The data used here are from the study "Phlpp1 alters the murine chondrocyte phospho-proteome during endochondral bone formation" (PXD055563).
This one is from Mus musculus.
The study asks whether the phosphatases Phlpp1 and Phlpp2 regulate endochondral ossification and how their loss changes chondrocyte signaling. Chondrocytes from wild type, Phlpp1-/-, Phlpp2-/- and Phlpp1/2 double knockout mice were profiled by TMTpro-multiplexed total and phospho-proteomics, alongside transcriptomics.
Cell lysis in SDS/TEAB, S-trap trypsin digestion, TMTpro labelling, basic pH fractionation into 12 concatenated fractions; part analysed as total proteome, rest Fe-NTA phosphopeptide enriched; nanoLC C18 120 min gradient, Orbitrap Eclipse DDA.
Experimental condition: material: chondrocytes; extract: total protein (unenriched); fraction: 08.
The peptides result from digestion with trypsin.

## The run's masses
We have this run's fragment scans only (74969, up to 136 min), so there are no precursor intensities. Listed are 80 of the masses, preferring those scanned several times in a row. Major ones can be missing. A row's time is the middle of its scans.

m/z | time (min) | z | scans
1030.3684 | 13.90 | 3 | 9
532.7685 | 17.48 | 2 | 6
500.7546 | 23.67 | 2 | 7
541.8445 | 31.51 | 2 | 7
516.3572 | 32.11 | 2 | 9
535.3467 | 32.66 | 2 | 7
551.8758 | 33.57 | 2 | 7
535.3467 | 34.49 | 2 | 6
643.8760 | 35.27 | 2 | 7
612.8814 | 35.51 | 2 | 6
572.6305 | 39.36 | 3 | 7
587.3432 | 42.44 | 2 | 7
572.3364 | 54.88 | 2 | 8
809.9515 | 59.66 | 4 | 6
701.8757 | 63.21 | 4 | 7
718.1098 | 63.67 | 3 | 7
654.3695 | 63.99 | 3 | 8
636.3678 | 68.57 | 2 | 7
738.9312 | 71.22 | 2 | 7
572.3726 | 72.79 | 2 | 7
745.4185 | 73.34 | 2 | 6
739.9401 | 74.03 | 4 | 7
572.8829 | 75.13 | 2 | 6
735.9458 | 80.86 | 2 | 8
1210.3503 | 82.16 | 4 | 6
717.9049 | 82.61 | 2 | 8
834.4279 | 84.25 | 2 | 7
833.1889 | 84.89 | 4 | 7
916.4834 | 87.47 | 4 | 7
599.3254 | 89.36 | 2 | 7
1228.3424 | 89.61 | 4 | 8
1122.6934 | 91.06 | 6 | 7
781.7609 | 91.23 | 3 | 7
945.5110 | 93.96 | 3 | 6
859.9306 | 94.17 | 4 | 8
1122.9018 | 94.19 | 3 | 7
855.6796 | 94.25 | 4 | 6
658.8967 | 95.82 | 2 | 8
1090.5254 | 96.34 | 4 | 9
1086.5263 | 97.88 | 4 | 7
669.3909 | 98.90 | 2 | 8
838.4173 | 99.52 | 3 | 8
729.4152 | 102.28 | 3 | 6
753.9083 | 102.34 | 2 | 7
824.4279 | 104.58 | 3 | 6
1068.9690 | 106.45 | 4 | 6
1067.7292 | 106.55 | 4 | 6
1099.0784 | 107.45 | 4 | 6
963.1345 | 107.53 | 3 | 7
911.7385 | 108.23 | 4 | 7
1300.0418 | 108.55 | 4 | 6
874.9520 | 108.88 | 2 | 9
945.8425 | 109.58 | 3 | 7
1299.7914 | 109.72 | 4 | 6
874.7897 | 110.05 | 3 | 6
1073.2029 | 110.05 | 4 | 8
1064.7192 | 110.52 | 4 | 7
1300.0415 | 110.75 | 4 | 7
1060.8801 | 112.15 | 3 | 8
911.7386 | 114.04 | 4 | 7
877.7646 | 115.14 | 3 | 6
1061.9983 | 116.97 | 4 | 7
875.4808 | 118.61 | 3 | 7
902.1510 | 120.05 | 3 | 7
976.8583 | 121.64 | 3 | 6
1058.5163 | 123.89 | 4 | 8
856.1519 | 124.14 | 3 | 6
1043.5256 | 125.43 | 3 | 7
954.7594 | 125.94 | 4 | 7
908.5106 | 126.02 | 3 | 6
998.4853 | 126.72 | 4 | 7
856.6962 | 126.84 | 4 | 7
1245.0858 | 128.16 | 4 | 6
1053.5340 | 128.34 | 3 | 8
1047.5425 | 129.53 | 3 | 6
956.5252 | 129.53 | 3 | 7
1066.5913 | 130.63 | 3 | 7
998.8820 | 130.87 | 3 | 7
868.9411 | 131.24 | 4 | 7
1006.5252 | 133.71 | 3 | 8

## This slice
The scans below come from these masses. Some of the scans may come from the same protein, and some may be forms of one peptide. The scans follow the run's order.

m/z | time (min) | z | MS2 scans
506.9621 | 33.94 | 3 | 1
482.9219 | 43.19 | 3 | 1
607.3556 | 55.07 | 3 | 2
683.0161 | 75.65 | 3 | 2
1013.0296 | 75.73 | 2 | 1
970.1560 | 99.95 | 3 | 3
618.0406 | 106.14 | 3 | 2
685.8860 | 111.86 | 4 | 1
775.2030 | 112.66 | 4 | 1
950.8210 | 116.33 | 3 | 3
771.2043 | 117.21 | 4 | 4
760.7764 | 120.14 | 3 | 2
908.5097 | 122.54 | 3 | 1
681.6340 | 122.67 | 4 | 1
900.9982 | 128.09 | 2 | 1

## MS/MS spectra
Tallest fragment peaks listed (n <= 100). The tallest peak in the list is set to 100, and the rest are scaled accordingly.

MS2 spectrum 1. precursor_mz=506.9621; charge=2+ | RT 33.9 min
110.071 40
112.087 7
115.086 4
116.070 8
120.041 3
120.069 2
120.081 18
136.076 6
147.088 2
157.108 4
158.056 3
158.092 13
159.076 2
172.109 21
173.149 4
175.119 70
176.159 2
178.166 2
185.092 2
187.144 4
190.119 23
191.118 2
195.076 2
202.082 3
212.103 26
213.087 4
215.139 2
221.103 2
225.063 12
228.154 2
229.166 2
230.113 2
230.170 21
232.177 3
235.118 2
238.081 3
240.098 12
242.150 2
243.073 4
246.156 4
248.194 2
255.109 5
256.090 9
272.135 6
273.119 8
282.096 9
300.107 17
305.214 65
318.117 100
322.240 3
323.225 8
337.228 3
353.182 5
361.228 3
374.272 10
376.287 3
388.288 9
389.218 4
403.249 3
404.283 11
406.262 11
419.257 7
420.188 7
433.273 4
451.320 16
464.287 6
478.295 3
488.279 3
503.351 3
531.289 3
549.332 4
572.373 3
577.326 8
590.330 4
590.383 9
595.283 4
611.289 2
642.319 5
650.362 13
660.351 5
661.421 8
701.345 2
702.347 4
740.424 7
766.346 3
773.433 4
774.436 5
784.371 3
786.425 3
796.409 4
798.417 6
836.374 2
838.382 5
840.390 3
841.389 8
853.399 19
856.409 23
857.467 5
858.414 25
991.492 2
Potential peptides: none found

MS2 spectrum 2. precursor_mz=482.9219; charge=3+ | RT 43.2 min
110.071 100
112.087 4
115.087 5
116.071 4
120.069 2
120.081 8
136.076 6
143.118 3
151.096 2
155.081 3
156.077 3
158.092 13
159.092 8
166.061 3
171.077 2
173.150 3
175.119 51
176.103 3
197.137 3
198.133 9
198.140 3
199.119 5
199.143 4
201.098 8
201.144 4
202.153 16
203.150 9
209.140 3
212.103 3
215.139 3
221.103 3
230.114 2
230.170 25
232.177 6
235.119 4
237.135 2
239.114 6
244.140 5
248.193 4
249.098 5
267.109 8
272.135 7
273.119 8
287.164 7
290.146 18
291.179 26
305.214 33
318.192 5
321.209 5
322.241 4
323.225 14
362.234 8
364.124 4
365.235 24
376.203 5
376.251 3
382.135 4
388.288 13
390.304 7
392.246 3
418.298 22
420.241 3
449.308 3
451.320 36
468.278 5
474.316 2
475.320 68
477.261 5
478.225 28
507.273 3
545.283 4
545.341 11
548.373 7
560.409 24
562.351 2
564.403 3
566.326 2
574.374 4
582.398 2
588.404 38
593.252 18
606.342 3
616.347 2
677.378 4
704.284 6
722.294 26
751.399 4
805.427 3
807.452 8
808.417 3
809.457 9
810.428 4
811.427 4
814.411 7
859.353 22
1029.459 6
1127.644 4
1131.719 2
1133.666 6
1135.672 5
Potential peptides:
#1 [+304.2071]-LGIHEDSTN[+0.9840]R - 99%
Fragment annotation: 175.119 y1+, 290.146 y2+, 478.225 y4+, 593.252 y5+, 722.294 y6+, 859.353 y7+, 1029.459 y9+, 418.298 b1+, 475.320 b2+, 588.404 b3+, 158.092 y1-NH3+, 272.135 y2-H2O+, 273.119 y2-NH3+, 704.284 y6-H2O+, 390.304 a1+, 560.409 a3+, 239.114 int HE-CO, 249.098 int HE-H2O, 267.109 int HE, 364.124 int HED-H2O, 382.135 int HED, 110.071 imm. H, 112.087 imm. R-NH3, 305.214 intact tag

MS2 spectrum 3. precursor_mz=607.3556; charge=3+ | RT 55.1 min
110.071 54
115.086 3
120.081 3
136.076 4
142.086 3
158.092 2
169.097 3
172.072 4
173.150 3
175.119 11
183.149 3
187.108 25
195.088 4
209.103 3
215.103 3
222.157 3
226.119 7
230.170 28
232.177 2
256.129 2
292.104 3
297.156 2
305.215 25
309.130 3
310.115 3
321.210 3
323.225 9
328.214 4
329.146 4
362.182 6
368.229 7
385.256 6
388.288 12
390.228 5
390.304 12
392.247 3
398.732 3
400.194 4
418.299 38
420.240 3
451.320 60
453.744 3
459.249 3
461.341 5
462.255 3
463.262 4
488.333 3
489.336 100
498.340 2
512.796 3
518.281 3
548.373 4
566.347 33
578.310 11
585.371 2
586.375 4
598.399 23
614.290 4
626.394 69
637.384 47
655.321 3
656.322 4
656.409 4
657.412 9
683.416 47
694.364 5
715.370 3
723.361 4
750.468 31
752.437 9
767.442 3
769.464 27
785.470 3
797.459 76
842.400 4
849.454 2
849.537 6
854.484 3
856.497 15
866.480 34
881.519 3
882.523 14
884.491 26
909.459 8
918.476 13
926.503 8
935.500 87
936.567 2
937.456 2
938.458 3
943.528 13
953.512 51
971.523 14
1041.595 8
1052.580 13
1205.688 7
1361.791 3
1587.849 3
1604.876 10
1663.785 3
Potential peptides:
#1 [+304.2071]-IAHGNSSVLADK[+304.2071] - 99%
Fragment annotation: 451.320 y1+, 566.347 y2+, 637.384 y3+, 750.468 y4+, 849.537 y5+, 936.567 y6+, 418.299 b1+, 489.336 b2+, 626.394 b3+, 683.416 b4+, 797.459 b5+, 884.491 b6+, 971.523 b7+, 390.228 b5-H2O++, 866.480 b6-H2O+, 953.512 b7-H2O+, 1052.580 b8-H2O+, 390.304 a1+, 461.341 a2+, 598.399 a3+, 769.464 a5+, 856.497 a6+, 943.528 a7+, 169.097 int SV-H2O, 172.072 int GN, 187.108 int SV, 195.088 int HG, 209.103 int AH, 309.130 int HGN, 110.071 imm. H, 305.215 intact tag

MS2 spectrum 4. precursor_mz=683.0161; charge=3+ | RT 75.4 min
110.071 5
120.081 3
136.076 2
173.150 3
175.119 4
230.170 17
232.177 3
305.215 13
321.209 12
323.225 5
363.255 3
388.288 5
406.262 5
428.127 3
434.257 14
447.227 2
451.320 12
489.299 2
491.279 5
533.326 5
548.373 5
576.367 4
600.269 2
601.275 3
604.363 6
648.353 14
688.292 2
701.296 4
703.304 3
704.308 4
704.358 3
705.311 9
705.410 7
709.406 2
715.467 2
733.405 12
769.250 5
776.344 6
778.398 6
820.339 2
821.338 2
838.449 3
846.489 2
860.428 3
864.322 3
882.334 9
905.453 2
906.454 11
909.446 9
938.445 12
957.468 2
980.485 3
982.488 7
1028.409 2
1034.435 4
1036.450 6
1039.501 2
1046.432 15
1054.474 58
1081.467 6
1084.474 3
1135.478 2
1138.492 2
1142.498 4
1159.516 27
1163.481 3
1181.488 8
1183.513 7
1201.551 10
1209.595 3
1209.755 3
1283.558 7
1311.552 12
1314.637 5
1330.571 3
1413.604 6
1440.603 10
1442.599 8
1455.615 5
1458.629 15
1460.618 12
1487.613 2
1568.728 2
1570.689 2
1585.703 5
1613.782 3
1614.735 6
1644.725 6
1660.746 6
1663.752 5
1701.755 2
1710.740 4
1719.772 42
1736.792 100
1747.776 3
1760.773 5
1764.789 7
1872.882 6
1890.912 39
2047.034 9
Potential peptides:
#1 [+304.2071]-EGLELPEDEEEK[+304.2071] + a sodium ion in place of a proton (+21.982 Da) (site open) - 40%
#2 something else - 60%
Fragment annotation: 451.320 y1+, 709.406 y3+, 838.449 y4+, 1201.551 y7+, 601.275 y7++, 1314.637 y8+, 1613.782 y11+, 434.257 b1+, 491.279 b2+, 604.363 b3+, 733.405 b4+, 846.489 b5+, 1209.595 b8+, 406.262 a1+, 576.367 a3+, 705.410 a4+, 2047.034 prec+, 305.215 intact tag

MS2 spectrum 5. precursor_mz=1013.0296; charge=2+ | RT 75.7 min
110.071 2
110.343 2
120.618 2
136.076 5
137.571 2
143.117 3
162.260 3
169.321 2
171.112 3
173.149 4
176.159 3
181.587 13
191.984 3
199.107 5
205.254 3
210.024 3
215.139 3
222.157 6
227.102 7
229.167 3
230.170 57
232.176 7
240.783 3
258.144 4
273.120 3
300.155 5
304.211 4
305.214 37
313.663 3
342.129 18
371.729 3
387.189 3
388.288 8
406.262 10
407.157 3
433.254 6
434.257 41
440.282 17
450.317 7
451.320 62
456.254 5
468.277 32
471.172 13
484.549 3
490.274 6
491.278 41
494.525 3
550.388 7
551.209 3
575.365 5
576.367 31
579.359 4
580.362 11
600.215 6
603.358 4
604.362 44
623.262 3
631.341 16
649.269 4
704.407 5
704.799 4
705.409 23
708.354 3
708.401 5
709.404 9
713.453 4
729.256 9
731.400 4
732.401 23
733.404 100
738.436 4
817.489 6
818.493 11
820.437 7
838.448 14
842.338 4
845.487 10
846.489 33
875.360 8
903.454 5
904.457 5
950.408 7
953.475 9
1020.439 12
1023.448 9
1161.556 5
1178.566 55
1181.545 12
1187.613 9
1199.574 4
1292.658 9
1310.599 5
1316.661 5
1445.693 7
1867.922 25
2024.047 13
Potential peptides:
#1 [+304.2071]-EGLELPEDEEEK[+304.2071] - 99%
Fragment annotation: 451.320 y1+, 580.362 y2+, 709.404 y3+, 838.448 y4+, 953.475 y5+, 1292.658 y8+, 434.257 b1+, 491.278 b2+, 604.362 b3+, 733.404 b4+, 846.489 b5+, 1187.613 b8+, 1316.661 b9+, 1445.693 b10+, 820.437 y4-H2O+, 1161.556 y7-H2O+, 406.262 a1+, 576.367 a3+, 705.409 a4+, 818.493 a5+, 143.117 int GL-CO, 171.112 int GL, 199.107 int PE-CO, 227.102 int PE, 300.155 int GLE, 342.129 int PED, 471.172 int PEDE, 600.215 int PEDEE, 729.256 int PEDEEE, 305.214 intact tag

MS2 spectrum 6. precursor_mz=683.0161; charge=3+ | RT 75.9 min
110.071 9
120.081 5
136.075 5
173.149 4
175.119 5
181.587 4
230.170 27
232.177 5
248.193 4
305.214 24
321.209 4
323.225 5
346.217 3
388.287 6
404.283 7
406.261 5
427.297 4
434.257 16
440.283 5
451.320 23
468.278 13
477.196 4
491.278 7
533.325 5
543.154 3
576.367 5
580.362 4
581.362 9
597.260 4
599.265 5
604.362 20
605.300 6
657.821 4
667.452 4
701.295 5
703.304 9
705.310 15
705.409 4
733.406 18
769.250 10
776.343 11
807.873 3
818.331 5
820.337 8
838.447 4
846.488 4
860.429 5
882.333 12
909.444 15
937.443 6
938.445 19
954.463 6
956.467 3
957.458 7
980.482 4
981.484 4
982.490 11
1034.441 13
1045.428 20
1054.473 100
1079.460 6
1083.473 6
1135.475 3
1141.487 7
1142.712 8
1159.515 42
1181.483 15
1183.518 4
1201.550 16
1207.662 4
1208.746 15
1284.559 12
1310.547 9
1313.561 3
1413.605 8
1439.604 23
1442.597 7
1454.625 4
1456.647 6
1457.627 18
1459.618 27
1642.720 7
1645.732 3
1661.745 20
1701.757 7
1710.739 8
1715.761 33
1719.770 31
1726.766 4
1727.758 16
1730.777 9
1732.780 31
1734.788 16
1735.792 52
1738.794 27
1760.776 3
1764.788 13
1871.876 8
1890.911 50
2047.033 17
Potential peptides:
#1 [+304.2071]-EGLELPEDEEEK[+304.2071] with a sodium ion in place of a proton (+21.982 Da) (unlocalised) - 40%
#2 something else - 60%
Fragment annotation: 451.320 y1+, 580.362 y2+, 838.447 y4+, 1201.550 y7+, 657.821 y8++, 434.257 b1+, 491.278 b2+, 604.362 b3+, 733.406 b4+, 846.488 b5+, 406.261 a1+, 576.367 a3+, 705.409 a4+, 2047.033 prec+, 305.214 intact tag

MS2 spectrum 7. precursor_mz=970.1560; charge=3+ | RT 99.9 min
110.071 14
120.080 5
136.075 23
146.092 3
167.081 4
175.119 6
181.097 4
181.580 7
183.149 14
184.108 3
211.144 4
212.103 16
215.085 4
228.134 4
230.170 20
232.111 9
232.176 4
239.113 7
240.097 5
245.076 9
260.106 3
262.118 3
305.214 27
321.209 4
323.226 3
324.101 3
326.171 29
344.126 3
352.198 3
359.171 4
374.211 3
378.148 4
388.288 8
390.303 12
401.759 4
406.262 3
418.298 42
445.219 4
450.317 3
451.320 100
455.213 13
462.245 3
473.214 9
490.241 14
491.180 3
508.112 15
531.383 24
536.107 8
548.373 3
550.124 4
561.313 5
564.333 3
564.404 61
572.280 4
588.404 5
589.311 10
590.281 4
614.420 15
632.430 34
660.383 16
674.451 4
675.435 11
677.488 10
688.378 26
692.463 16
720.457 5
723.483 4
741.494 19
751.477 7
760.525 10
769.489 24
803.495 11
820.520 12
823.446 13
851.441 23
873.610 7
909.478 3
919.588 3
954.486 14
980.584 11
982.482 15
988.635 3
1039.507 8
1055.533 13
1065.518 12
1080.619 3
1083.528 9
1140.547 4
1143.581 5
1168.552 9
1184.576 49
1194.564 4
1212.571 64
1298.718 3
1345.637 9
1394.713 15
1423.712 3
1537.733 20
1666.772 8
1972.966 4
Potential peptides:
#1 RGFEVVYMTEPIDEYC[+57.0215]VQQLK[+304.2071] - 99%
Fragment annotation: 451.320 y1+, 564.404 y2+, 692.463 y3+, 820.520 y4+, 919.588 y5+, 490.241 b4+, 589.311 b5+, 688.378 b6+, 851.441 b7+, 982.482 b8+, 1083.528 b9+, 1212.571 b10+, 1537.733 b13+, 1666.772 b14+, 674.451 y3-H2O+, 675.435 y3-NH3+, 803.495 y4-NH3+, 473.214 b4-NH3+, 572.280 b5-NH3+, 1065.518 b9-H2O+, 1194.564 b10-H2O+, 462.245 a4+, 561.313 a5+, 660.383 a6+, 823.446 a7+, 954.486 a8+, 1055.533 a9+, 1184.576 a10+, 326.171 int PID, 455.213 int EPID, 120.080 imm. F, 136.075 imm. Y, 305.214 intact tag

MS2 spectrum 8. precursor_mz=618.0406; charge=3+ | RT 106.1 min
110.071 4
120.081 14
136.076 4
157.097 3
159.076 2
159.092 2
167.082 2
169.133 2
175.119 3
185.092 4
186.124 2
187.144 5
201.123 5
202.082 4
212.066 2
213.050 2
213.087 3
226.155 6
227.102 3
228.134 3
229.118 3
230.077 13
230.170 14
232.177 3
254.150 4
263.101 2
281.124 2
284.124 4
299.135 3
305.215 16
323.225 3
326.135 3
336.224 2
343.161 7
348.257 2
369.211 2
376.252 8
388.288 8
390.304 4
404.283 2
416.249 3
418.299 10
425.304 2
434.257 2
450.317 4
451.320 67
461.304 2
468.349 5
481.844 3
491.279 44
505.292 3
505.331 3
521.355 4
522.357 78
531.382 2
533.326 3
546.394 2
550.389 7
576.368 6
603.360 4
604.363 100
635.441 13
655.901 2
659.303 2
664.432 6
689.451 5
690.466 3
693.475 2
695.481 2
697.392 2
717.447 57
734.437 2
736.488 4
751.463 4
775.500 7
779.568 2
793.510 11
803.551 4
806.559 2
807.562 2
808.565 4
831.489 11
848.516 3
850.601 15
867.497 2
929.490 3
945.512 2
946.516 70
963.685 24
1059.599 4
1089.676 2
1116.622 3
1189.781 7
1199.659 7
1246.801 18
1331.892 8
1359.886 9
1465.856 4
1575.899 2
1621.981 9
Potential peptides:
#1 [+304.2071]-ADLINN[+0.9840]LGTIAK[+304.2071] - 99%
Fragment annotation: 451.320 y1+, 522.357 y2+, 635.441 y3+, 736.488 y4+, 793.510 y5+, 376.252 b1+, 491.279 b2+, 604.363 b3+, 717.447 b4+, 831.489 b5+, 946.516 b6+, 1059.599 b7+, 1116.622 b8+, 505.331 y2-NH3+, 775.500 y5-H2O+, 929.490 b6-NH3+, 1199.659 b9-H2O+, 348.257 a1+, 576.368 a3+, 689.451 a4+, 159.076 int GT, 201.123 int DL-CO, 202.082 int NN[+0.9840]-CO, 228.134 int IN, 229.118 int DL, 230.077 int NN[+0.9840], 343.161 int INN[+0.9840], 305.215 intact tag

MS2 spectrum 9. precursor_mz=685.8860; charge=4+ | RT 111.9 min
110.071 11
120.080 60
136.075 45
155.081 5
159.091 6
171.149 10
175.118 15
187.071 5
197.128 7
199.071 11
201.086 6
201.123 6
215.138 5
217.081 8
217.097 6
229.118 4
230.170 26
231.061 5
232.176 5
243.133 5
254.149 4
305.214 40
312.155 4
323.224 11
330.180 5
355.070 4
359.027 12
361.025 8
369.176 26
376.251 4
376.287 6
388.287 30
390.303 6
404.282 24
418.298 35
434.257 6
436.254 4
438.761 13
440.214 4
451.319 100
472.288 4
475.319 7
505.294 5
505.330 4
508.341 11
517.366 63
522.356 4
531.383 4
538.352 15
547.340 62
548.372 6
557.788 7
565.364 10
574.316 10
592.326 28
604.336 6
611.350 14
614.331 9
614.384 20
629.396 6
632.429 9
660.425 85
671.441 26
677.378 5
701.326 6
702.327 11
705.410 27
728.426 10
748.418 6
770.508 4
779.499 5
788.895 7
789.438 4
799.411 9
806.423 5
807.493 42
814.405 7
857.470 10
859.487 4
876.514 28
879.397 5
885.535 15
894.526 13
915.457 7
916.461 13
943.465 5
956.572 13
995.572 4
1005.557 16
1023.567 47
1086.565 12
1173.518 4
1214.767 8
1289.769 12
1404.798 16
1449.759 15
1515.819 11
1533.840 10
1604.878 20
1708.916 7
Potential peptides:
#1 [+304.2071]-LELFSELAEDK[+304.2071]ENYK[+304.2071] - 99%
Fragment annotation: 451.319 y1+, 614.384 y2+, 728.426 y3+, 857.470 y4+, 1289.769 y5+, 1404.798 y6+, 1533.840 y7+, 1604.878 y8+, 859.487 y9++, 418.298 b1+, 547.340 b2+, 660.425 b3+, 807.493 b4+, 894.526 b5+, 1023.567 b6+, 1515.819 y7-H2O+, 876.514 b5-H2O+, 1005.557 b6-H2O+, 390.303 a1+, 632.429 a3+, 779.499 a4+, 995.572 a6+, 199.071 int SE-H2O, 201.086 int AE, 215.138 int EL-CO, 217.081 int SE, 243.133 int EL, 677.378 int EDK[+304.2071], 748.418 int AEDK[+304.2071], 806.423 int EDK[+304.2071]E, 120.080 imm. F, 136.075 imm. Y, 305.214 intact tag

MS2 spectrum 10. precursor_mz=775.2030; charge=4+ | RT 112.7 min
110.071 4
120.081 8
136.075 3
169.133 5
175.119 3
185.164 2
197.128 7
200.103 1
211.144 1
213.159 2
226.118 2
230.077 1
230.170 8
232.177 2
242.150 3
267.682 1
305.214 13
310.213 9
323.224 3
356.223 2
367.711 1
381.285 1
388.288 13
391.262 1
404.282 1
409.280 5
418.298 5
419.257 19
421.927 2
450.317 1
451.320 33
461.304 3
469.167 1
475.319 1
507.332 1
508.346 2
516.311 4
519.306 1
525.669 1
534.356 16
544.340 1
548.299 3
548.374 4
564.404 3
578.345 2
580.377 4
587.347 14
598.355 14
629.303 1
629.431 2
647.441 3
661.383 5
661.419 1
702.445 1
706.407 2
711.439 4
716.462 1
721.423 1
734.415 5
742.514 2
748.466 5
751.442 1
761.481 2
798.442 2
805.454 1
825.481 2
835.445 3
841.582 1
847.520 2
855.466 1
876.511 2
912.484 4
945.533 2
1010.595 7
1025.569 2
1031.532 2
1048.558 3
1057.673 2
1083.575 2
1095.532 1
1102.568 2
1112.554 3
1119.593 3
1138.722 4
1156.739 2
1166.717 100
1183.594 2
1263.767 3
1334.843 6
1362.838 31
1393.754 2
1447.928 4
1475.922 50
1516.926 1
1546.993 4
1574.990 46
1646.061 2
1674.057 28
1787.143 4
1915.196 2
Potential peptides:
#1 [+304.2071]-NPAFK[+304.2071]PVLVVIQAGDDNLM[+15.9949]K[+304.2071] - 99%
Fragment annotation: 451.320 y1+, 598.355 y2+, 711.439 y3+, 356.223 y3++, 825.481 y4+, 1112.554 y7+, 1183.594 y8+, 419.257 b1+, 516.311 b2+, 587.347 b3+, 734.415 b4+, 1166.717 b5+, 1263.767 b6+, 1362.838 b7+, 1475.922 b8+, 1574.990 b9+, 1674.057 b10+, 1787.143 b11+, 1915.196 b12+, 534.356 y2-CH4SO+, 647.441 y3-CH4SO+, 761.481 y4-CH4SO+, 876.511 y5-CH4SO+, 1048.558 y7-CH4SO+, 1095.532 y7-NH3+, 1119.593 y8-CH4SO+, 391.262 a1+, 1138.722 a5+, 1334.843 a7+, 1447.928 a8+, 1546.993 a9+, 1646.061 a10+, 169.133 int PV-CO, 185.164 int VL-CO, 197.128 int PV, 200.103 int QA, 213.159 int VL, 230.077 int DN, 242.150 int IQ, 310.213 int PVL, 409.280 int PVLV, 508.346 int PVLVV, 580.377 int FK[+304.2071], 629.431 int K[+304.2071]PV, 742.514 int K[+304.2071]PVL, 748.466 int PAFK[+304.2071], 120.081 imm. F, 305.214 intact tag

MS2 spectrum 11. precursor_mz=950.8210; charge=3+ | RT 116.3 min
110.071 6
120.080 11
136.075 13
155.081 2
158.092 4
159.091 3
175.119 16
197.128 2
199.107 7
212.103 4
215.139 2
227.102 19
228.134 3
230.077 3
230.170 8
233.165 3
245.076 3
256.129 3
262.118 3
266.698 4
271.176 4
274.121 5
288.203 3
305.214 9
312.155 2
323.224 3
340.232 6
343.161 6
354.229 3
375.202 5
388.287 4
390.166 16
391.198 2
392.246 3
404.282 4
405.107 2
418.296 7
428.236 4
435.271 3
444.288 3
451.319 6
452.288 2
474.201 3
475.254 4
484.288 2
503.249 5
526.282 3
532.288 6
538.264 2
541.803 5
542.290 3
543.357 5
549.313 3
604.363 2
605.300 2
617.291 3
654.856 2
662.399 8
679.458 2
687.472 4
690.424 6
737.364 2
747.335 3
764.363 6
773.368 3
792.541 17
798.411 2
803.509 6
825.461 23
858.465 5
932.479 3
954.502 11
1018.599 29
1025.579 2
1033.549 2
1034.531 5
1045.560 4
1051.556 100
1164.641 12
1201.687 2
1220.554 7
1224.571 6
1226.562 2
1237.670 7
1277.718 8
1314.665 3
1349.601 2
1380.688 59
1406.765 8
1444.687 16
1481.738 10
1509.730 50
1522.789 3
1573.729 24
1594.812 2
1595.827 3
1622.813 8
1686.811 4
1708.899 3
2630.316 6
Potential peptides:
#1 [+304.2071]-RVFIM[+15.9949]DSC[+57.0215]DELIPEYLNFIR - 99%
Fragment annotation: 175.119 y1+, 288.203 y2+, 435.271 y3+, 549.313 y4+, 662.399 y5+, 825.461 y6+, 954.502 y7+, 1051.556 y8+, 526.282 y8++, 1164.641 y9+, 1277.718 y10+, 1406.765 y11+, 764.363 y18+++, 354.229 b3++, 484.288 b5++, 541.803 b6++, 1444.687 b9+, 1573.729 b10+, 1686.811 b11+, 158.092 y1-NH3+, 271.176 y2-NH3+, 532.288 y4-NH3+, 1033.549 y8-H2O+, 1034.531 y8-NH3+, 543.357 b2-NH3+, 690.424 b3-NH3+, 803.509 b4-NH3+, 1018.599 b6-CH4SO+, 1380.688 b9-CH4SO+, 1509.730 b10-CH4SO+, 1622.813 b11-CH4SO+, 679.458 a3+, 199.107 int PE-CO, 227.102 int PE, 228.134 int LN, 245.076 int DE, 262.118 int NF, 375.202 int LNF, 390.166 int PEY, 391.198 int YLN, 405.107 int C[+57.0215]DE, 503.249 int IPEY, 538.264 int YLNF, 617.291 int PEYLN, 120.080 imm. F, 136.075 imm. Y, 305.214 intact tag

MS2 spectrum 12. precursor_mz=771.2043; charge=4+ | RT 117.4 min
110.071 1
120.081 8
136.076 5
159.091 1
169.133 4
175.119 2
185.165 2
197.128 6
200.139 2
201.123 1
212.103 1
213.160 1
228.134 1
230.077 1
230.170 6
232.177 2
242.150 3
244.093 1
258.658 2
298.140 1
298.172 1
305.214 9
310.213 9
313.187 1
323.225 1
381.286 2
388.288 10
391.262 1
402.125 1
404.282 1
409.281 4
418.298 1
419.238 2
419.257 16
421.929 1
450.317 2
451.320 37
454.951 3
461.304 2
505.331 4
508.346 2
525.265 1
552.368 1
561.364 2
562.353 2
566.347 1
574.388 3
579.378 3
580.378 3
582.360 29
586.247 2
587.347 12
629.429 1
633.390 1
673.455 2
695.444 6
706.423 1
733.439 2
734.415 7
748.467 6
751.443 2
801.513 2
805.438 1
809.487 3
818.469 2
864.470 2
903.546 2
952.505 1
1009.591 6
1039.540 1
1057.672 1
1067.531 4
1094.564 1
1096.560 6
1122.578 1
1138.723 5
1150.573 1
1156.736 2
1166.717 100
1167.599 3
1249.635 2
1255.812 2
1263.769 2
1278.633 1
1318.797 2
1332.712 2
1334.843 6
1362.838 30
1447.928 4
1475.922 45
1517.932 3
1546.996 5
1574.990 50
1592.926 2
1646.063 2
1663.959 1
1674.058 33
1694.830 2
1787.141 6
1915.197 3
Against scan 10, this peptide measures about 15.99 Da lighter. Shared peaks include that scan's b6+, b7+, b8+, b9+, b10+, b11+, b12+ and y1+. Shifted by that mass: scan 10's y2+ to 582.360, y3+ to 695.444, y4+ to 809.487, y7+ to 1096.560, y8+ to 1167.599.
Potential peptides:
#1 [+304.2071]-NPAFK[+304.2071]PVLVVIQAGDDNLMK[+304.2071] - 99%
Fragment annotation: 451.320 y1+, 582.360 y2+, 695.444 y3+, 809.487 y4+, 1039.540 y6+, 1096.560 y7+, 1167.599 y8+, 419.257 b1+, 587.347 b3+, 734.415 b4+, 1166.717 b5+, 1263.769 b6+, 1362.838 b7+, 1475.922 b8+, 1574.990 b9+, 1674.058 b10+, 1787.141 b11+, 1915.197 b12+, 1150.573 y8-NH3+, 1278.633 y9-NH3+, 391.262 a1+, 706.423 a4+, 1138.723 a5+, 1334.843 a7+, 1447.928 a8+, 1546.996 a9+, 1646.063 a10+, 169.133 int PV-CO, 185.165 int VL-CO, 197.128 int PV, 200.139 int NL-CO, 213.160 int VL, 228.134 int NL, 230.077 int DN, 242.150 int IQ, 244.093 int AGD, 310.213 int PVL, 313.187 int IQA, 402.125 int GDDN, 409.281 int PVLV, 508.346 int PVLVV, 580.378 int FK[+304.2071], 629.429 int K[+304.2071]PV, 748.467 int PAFK[+304.2071], 120.081 imm. F, 305.214 intact tag

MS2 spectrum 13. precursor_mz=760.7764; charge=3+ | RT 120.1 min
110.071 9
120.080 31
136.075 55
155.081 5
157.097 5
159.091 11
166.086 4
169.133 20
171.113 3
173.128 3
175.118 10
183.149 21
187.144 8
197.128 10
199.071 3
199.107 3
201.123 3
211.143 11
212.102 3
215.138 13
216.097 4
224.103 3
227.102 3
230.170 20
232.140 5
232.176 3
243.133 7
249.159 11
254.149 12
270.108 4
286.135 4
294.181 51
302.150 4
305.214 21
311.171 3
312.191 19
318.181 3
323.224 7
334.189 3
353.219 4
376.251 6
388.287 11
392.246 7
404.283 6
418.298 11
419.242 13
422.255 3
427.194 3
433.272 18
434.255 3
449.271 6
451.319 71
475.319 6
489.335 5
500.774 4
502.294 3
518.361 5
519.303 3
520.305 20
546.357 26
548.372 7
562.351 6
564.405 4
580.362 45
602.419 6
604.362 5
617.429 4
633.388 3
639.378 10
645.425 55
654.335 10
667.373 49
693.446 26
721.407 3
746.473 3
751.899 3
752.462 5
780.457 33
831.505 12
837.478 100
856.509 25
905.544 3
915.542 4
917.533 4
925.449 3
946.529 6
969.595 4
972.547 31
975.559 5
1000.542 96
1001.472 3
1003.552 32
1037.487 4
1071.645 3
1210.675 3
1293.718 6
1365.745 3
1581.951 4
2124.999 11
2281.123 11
Potential peptides:
#1 [+304.2071]-SQFIGYPITLYLEK[+304.2071] - 99%
Fragment annotation: 451.319 y1+, 580.362 y2+, 693.446 y3+, 856.509 y4+, 969.595 y5+, 392.246 b1+, 520.305 b2+, 667.373 b3+, 780.457 b4+, 837.478 b5+, 1000.542 b6+, 1210.675 b8+, 562.351 y2-H2O+, 502.294 b2-H2O+, 1293.718 b9-H2O+, 639.378 a3+, 752.462 a4+, 972.547 a6+, 171.113 int IG, 183.149 int PI-CO, 187.144 int IT-CO, 197.128 int IT-H2O, 211.143 int PI, 215.138 int IT, 243.133 int LE, 294.181 int PIT-H2O, 312.191 int PIT, 318.181 int FIG, 120.080 imm. F, 136.075 imm. Y, 305.214 intact tag

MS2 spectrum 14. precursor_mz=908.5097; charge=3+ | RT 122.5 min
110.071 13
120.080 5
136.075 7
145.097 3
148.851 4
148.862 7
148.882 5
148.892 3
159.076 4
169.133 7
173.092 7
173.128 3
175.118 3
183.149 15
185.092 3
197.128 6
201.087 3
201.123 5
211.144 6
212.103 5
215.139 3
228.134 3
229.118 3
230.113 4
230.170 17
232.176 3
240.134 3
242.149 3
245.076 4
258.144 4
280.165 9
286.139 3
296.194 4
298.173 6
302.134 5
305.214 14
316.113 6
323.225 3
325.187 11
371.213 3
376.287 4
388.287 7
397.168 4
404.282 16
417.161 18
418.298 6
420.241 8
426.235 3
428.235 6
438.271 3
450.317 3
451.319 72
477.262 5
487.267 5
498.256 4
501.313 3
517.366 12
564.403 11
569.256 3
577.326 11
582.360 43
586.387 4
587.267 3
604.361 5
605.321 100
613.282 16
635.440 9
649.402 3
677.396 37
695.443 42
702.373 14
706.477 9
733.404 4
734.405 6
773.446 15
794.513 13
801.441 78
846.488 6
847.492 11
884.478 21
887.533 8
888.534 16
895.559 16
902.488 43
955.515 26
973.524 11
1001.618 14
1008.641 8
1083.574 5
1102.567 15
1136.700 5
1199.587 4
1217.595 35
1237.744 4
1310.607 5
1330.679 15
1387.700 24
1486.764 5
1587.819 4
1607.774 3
Potential peptides:
#1 [+304.2071]-DGQPVTAEDLGVTGALTVLMK[+304.2071] - 99%
Fragment annotation: 451.319 y1+, 582.360 y2+, 695.443 y3+, 794.513 y4+, 895.559 y5+, 1008.641 y6+, 1136.700 y8+, 1237.744 y9+, 420.241 b1+, 477.262 b2+, 605.321 b3+, 702.373 b4+, 801.441 b5+, 902.488 b6+, 973.524 b7+, 1102.567 b8+, 1217.595 b9+, 1330.679 b10+, 1387.700 b11+, 1486.764 b12+, 1587.819 b13+, 884.478 b6-H2O+, 955.515 b7-H2O+, 1199.587 b9-H2O+, 577.326 a3+, 773.446 a5+, 145.097 int TA-CO, 159.076 int TG, 169.133 int PV-CO, 173.092 int TA, 173.128 int VT-CO, 197.128 int PV, 201.087 int AE, 201.123 int VT, 212.103 int TGA-H2O, 215.139 int LT, 229.118 int DL, 230.113 int TGA, 240.134 int GVT-H2O, 242.149 int GAL, 245.076 int ED, 258.144 int GVT, 280.165 int PVT-H2O, 286.139 int DLG, 298.173 int PVT, 302.134 int TAE, 316.113 int AED, 325.187 int QPV, 417.161 int TAED, 426.235 int QPVT, 498.256 int PVTAE, 613.282 int PVTAED, 305.214 intact tag
Further peaks fit a co-eluting peptide: [+304.2071]-LADELHMPSLPEMMFGDNVLR/3 at m/z 907.12, with 175.118 y1+, 501.313 y4+, 604.361 b3+, 733.404 b4+, 846.488 b5+

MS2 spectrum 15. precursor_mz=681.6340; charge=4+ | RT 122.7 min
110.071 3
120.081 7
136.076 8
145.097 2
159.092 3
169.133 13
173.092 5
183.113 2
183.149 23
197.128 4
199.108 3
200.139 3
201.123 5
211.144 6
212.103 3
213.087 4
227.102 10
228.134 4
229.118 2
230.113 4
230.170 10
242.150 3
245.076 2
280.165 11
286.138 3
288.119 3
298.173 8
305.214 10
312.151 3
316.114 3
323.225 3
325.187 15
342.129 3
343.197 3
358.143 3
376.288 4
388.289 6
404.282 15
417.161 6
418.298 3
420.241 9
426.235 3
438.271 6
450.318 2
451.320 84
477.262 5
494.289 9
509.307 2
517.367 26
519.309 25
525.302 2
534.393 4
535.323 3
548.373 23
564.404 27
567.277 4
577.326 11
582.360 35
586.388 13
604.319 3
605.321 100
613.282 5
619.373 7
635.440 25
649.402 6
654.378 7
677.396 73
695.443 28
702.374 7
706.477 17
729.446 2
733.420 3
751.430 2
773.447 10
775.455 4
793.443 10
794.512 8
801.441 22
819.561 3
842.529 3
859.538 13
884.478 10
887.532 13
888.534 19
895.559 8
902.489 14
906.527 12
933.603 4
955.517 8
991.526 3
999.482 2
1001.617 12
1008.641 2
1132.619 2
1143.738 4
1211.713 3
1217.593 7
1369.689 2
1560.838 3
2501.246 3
Same neutral mass as scan 14, at another charge and at about the same time. The peaks in common include scan 14's b6+, b9+, y1+, y2+, y3+, y4+, y5+ and y6+.
Potential peptides:
#1 [+304.2071]-DGQPVTAEDLGVTGALTVLMK[+304.2071] - 99%
Fragment annotation: 451.320 y1+, 582.360 y2+, 695.443 y3+, 794.512 y4+, 895.559 y5+, 1008.641 y6+, 619.373 y9++, 420.241 b1+, 477.262 b2+, 605.321 b3+, 702.374 b4+, 801.441 b5+, 902.489 b6+, 1217.593 b9+, 884.478 b6-H2O+, 955.517 b7-H2O+, 1369.689 b11-H2O+, 577.326 a3+, 773.447 a5+, 212.103 int TGA-H2O, 230.113 int TGA, 242.150 int GAL, 280.165 int PVT-H2O, 286.138 int DLG, 298.173 int PVT, 316.114 int AED, 325.187 int QPV, 343.197 int TGAL, 417.161 int TAED, 426.235 int QPVT, 613.282 int PVTAED, 305.214 intact tag
Further peaks fit a co-eluting peptide: [+304.2071]-VLC[+57.0215]PIIQTADYPINLAAIK[+304.2071]/4 at m/z 681.15, with 517.367 b2+, 564.404 y2+, 635.440 y3+, 677.396 b3+, 706.477 y4+, 819.561 y5+, 887.532 b5+, 933.603 y6+, 1143.738 y8+

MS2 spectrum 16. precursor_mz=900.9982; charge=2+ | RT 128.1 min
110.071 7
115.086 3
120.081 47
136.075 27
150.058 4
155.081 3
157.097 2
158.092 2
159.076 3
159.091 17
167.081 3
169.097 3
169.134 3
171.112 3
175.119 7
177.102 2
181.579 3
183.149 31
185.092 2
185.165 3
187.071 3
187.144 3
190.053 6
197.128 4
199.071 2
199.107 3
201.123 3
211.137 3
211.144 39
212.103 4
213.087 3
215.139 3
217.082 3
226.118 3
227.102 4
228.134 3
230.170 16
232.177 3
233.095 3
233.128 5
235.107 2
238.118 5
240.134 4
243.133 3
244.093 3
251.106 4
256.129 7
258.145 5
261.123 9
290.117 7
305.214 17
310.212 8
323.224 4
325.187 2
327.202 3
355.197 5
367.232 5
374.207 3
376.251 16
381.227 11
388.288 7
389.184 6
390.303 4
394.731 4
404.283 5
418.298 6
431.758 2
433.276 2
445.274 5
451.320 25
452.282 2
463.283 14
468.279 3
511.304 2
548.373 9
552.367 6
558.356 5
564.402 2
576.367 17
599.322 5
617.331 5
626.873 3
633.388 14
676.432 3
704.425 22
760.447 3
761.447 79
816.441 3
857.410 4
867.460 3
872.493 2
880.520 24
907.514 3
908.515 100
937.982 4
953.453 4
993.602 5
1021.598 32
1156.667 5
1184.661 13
Potential peptides:
#1 [+304.2071]-ASIGAGFIYPLVGTM - 99%
Fragment annotation: 150.058 y1+, 251.106 y2+, 617.331 y6+, 376.251 b1+, 463.283 b2+, 576.367 b3+, 633.388 b4+, 704.425 b5+, 761.447 b6+, 908.515 b7+, 1021.598 b8+, 1184.661 b9+, 233.095 y2-H2O+, 290.117 y3-H2O+, 389.184 y4-H2O+, 599.322 y6-H2O+, 445.274 b2-H2O+, 558.356 b3-H2O+, 548.373 a3+, 676.432 a5+, 880.520 a7+, 993.602 a8+, 1156.667 a9+, 157.097 int VG, 159.076 int GT, 171.112 int IG, 183.149 int PL-CO, 201.123 int SI, 211.144 int PL, 233.128 int YP-CO, 240.134 int SIG-H2O, 258.145 int SIG, 261.123 int YP, 310.212 int PLV, 367.232 int PLVG, 374.207 int IYP, 468.279 int PLVGT, 120.081 imm. F, 136.075 imm. Y, 305.214 intact tag

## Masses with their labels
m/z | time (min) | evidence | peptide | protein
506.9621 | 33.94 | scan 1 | unknown | -
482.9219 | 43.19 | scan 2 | [+304.2071]-LGIHEDSTN[+0.9840]R | Hsp90ab1
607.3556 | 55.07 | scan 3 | [+304.2071]-IAHGNSSVLADK[+304.2071] | Mthfd1l
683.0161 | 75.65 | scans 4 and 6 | [+304.2071]-EGLELPEDEEEK[+304.2071] + a sodium ion in place of a proton (+21.982 Da) (site open) (only a guess) | Hsp90ab1 (or a close relative), if the peptide is right
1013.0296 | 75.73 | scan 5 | [+304.2071]-EGLELPEDEEEK[+304.2071] | Hsp90ab1 (or a close relative)
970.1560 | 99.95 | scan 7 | RGFEVVYMTEPIDEYC[+57.0215]VQQLK[+304.2071] | Hsp90ab1
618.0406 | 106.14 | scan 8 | [+304.2071]-ADLINN[+0.9840]LGTIAK[+304.2071] | Hsp90ab1 (or a close relative)
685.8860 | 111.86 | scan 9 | [+304.2071]-LELFSELAEDK[+304.2071]ENYK[+304.2071] | Hsp90ab1
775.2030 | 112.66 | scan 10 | [+304.2071]-NPAFK[+304.2071]PVLVVIQAGDDNLM[+15.9949]K[+304.2071] | Mthfd1l
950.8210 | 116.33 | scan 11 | [+304.2071]-RVFIM[+15.9949]DSC[+57.0215]DELIPEYLNFIR | Hsp90ab1
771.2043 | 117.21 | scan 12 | [+304.2071]-NPAFK[+304.2071]PVLVVIQAGDDNLMK[+304.2071] | Mthfd1l
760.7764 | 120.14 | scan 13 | [+304.2071]-SQFIGYPITLYLEK[+304.2071] | Hsp90ab1
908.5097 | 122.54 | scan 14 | [+304.2071]-DGQPVTAEDLGVTGALTVLMK[+304.2071] | Mthfd1l
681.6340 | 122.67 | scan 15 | [+304.2071]-DGQPVTAEDLGVTGALTVLMK[+304.2071] | Mthfd1l
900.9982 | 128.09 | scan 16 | [+304.2071]-ASIGAGFIYPLVGTM | Mthfd1l

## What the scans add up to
- Scans 2, 5, 7, 8, 9, 11 and 13: 7 peptides of Heat shock protein HSP 90-beta (Hsp90ab1, P11499). These scans cover residues 96-107, 206-219, 359-378, 413-427, 439-448, 506-526 and 539-550 of its 724 residues. 2 of the peptides could also come from a close relative. Scans 4 and 6 may belong here too.
- Scans 3, 10, 12, 14, 15 and 16: 4 peptides of Monofunctional C1-tetrahydrofolate synthase, mitochondrial (Mthfd1l, Q3V3R1). These scans cover residues 92-111, 638-658, 684-695 and 935-949 of its 977 residues.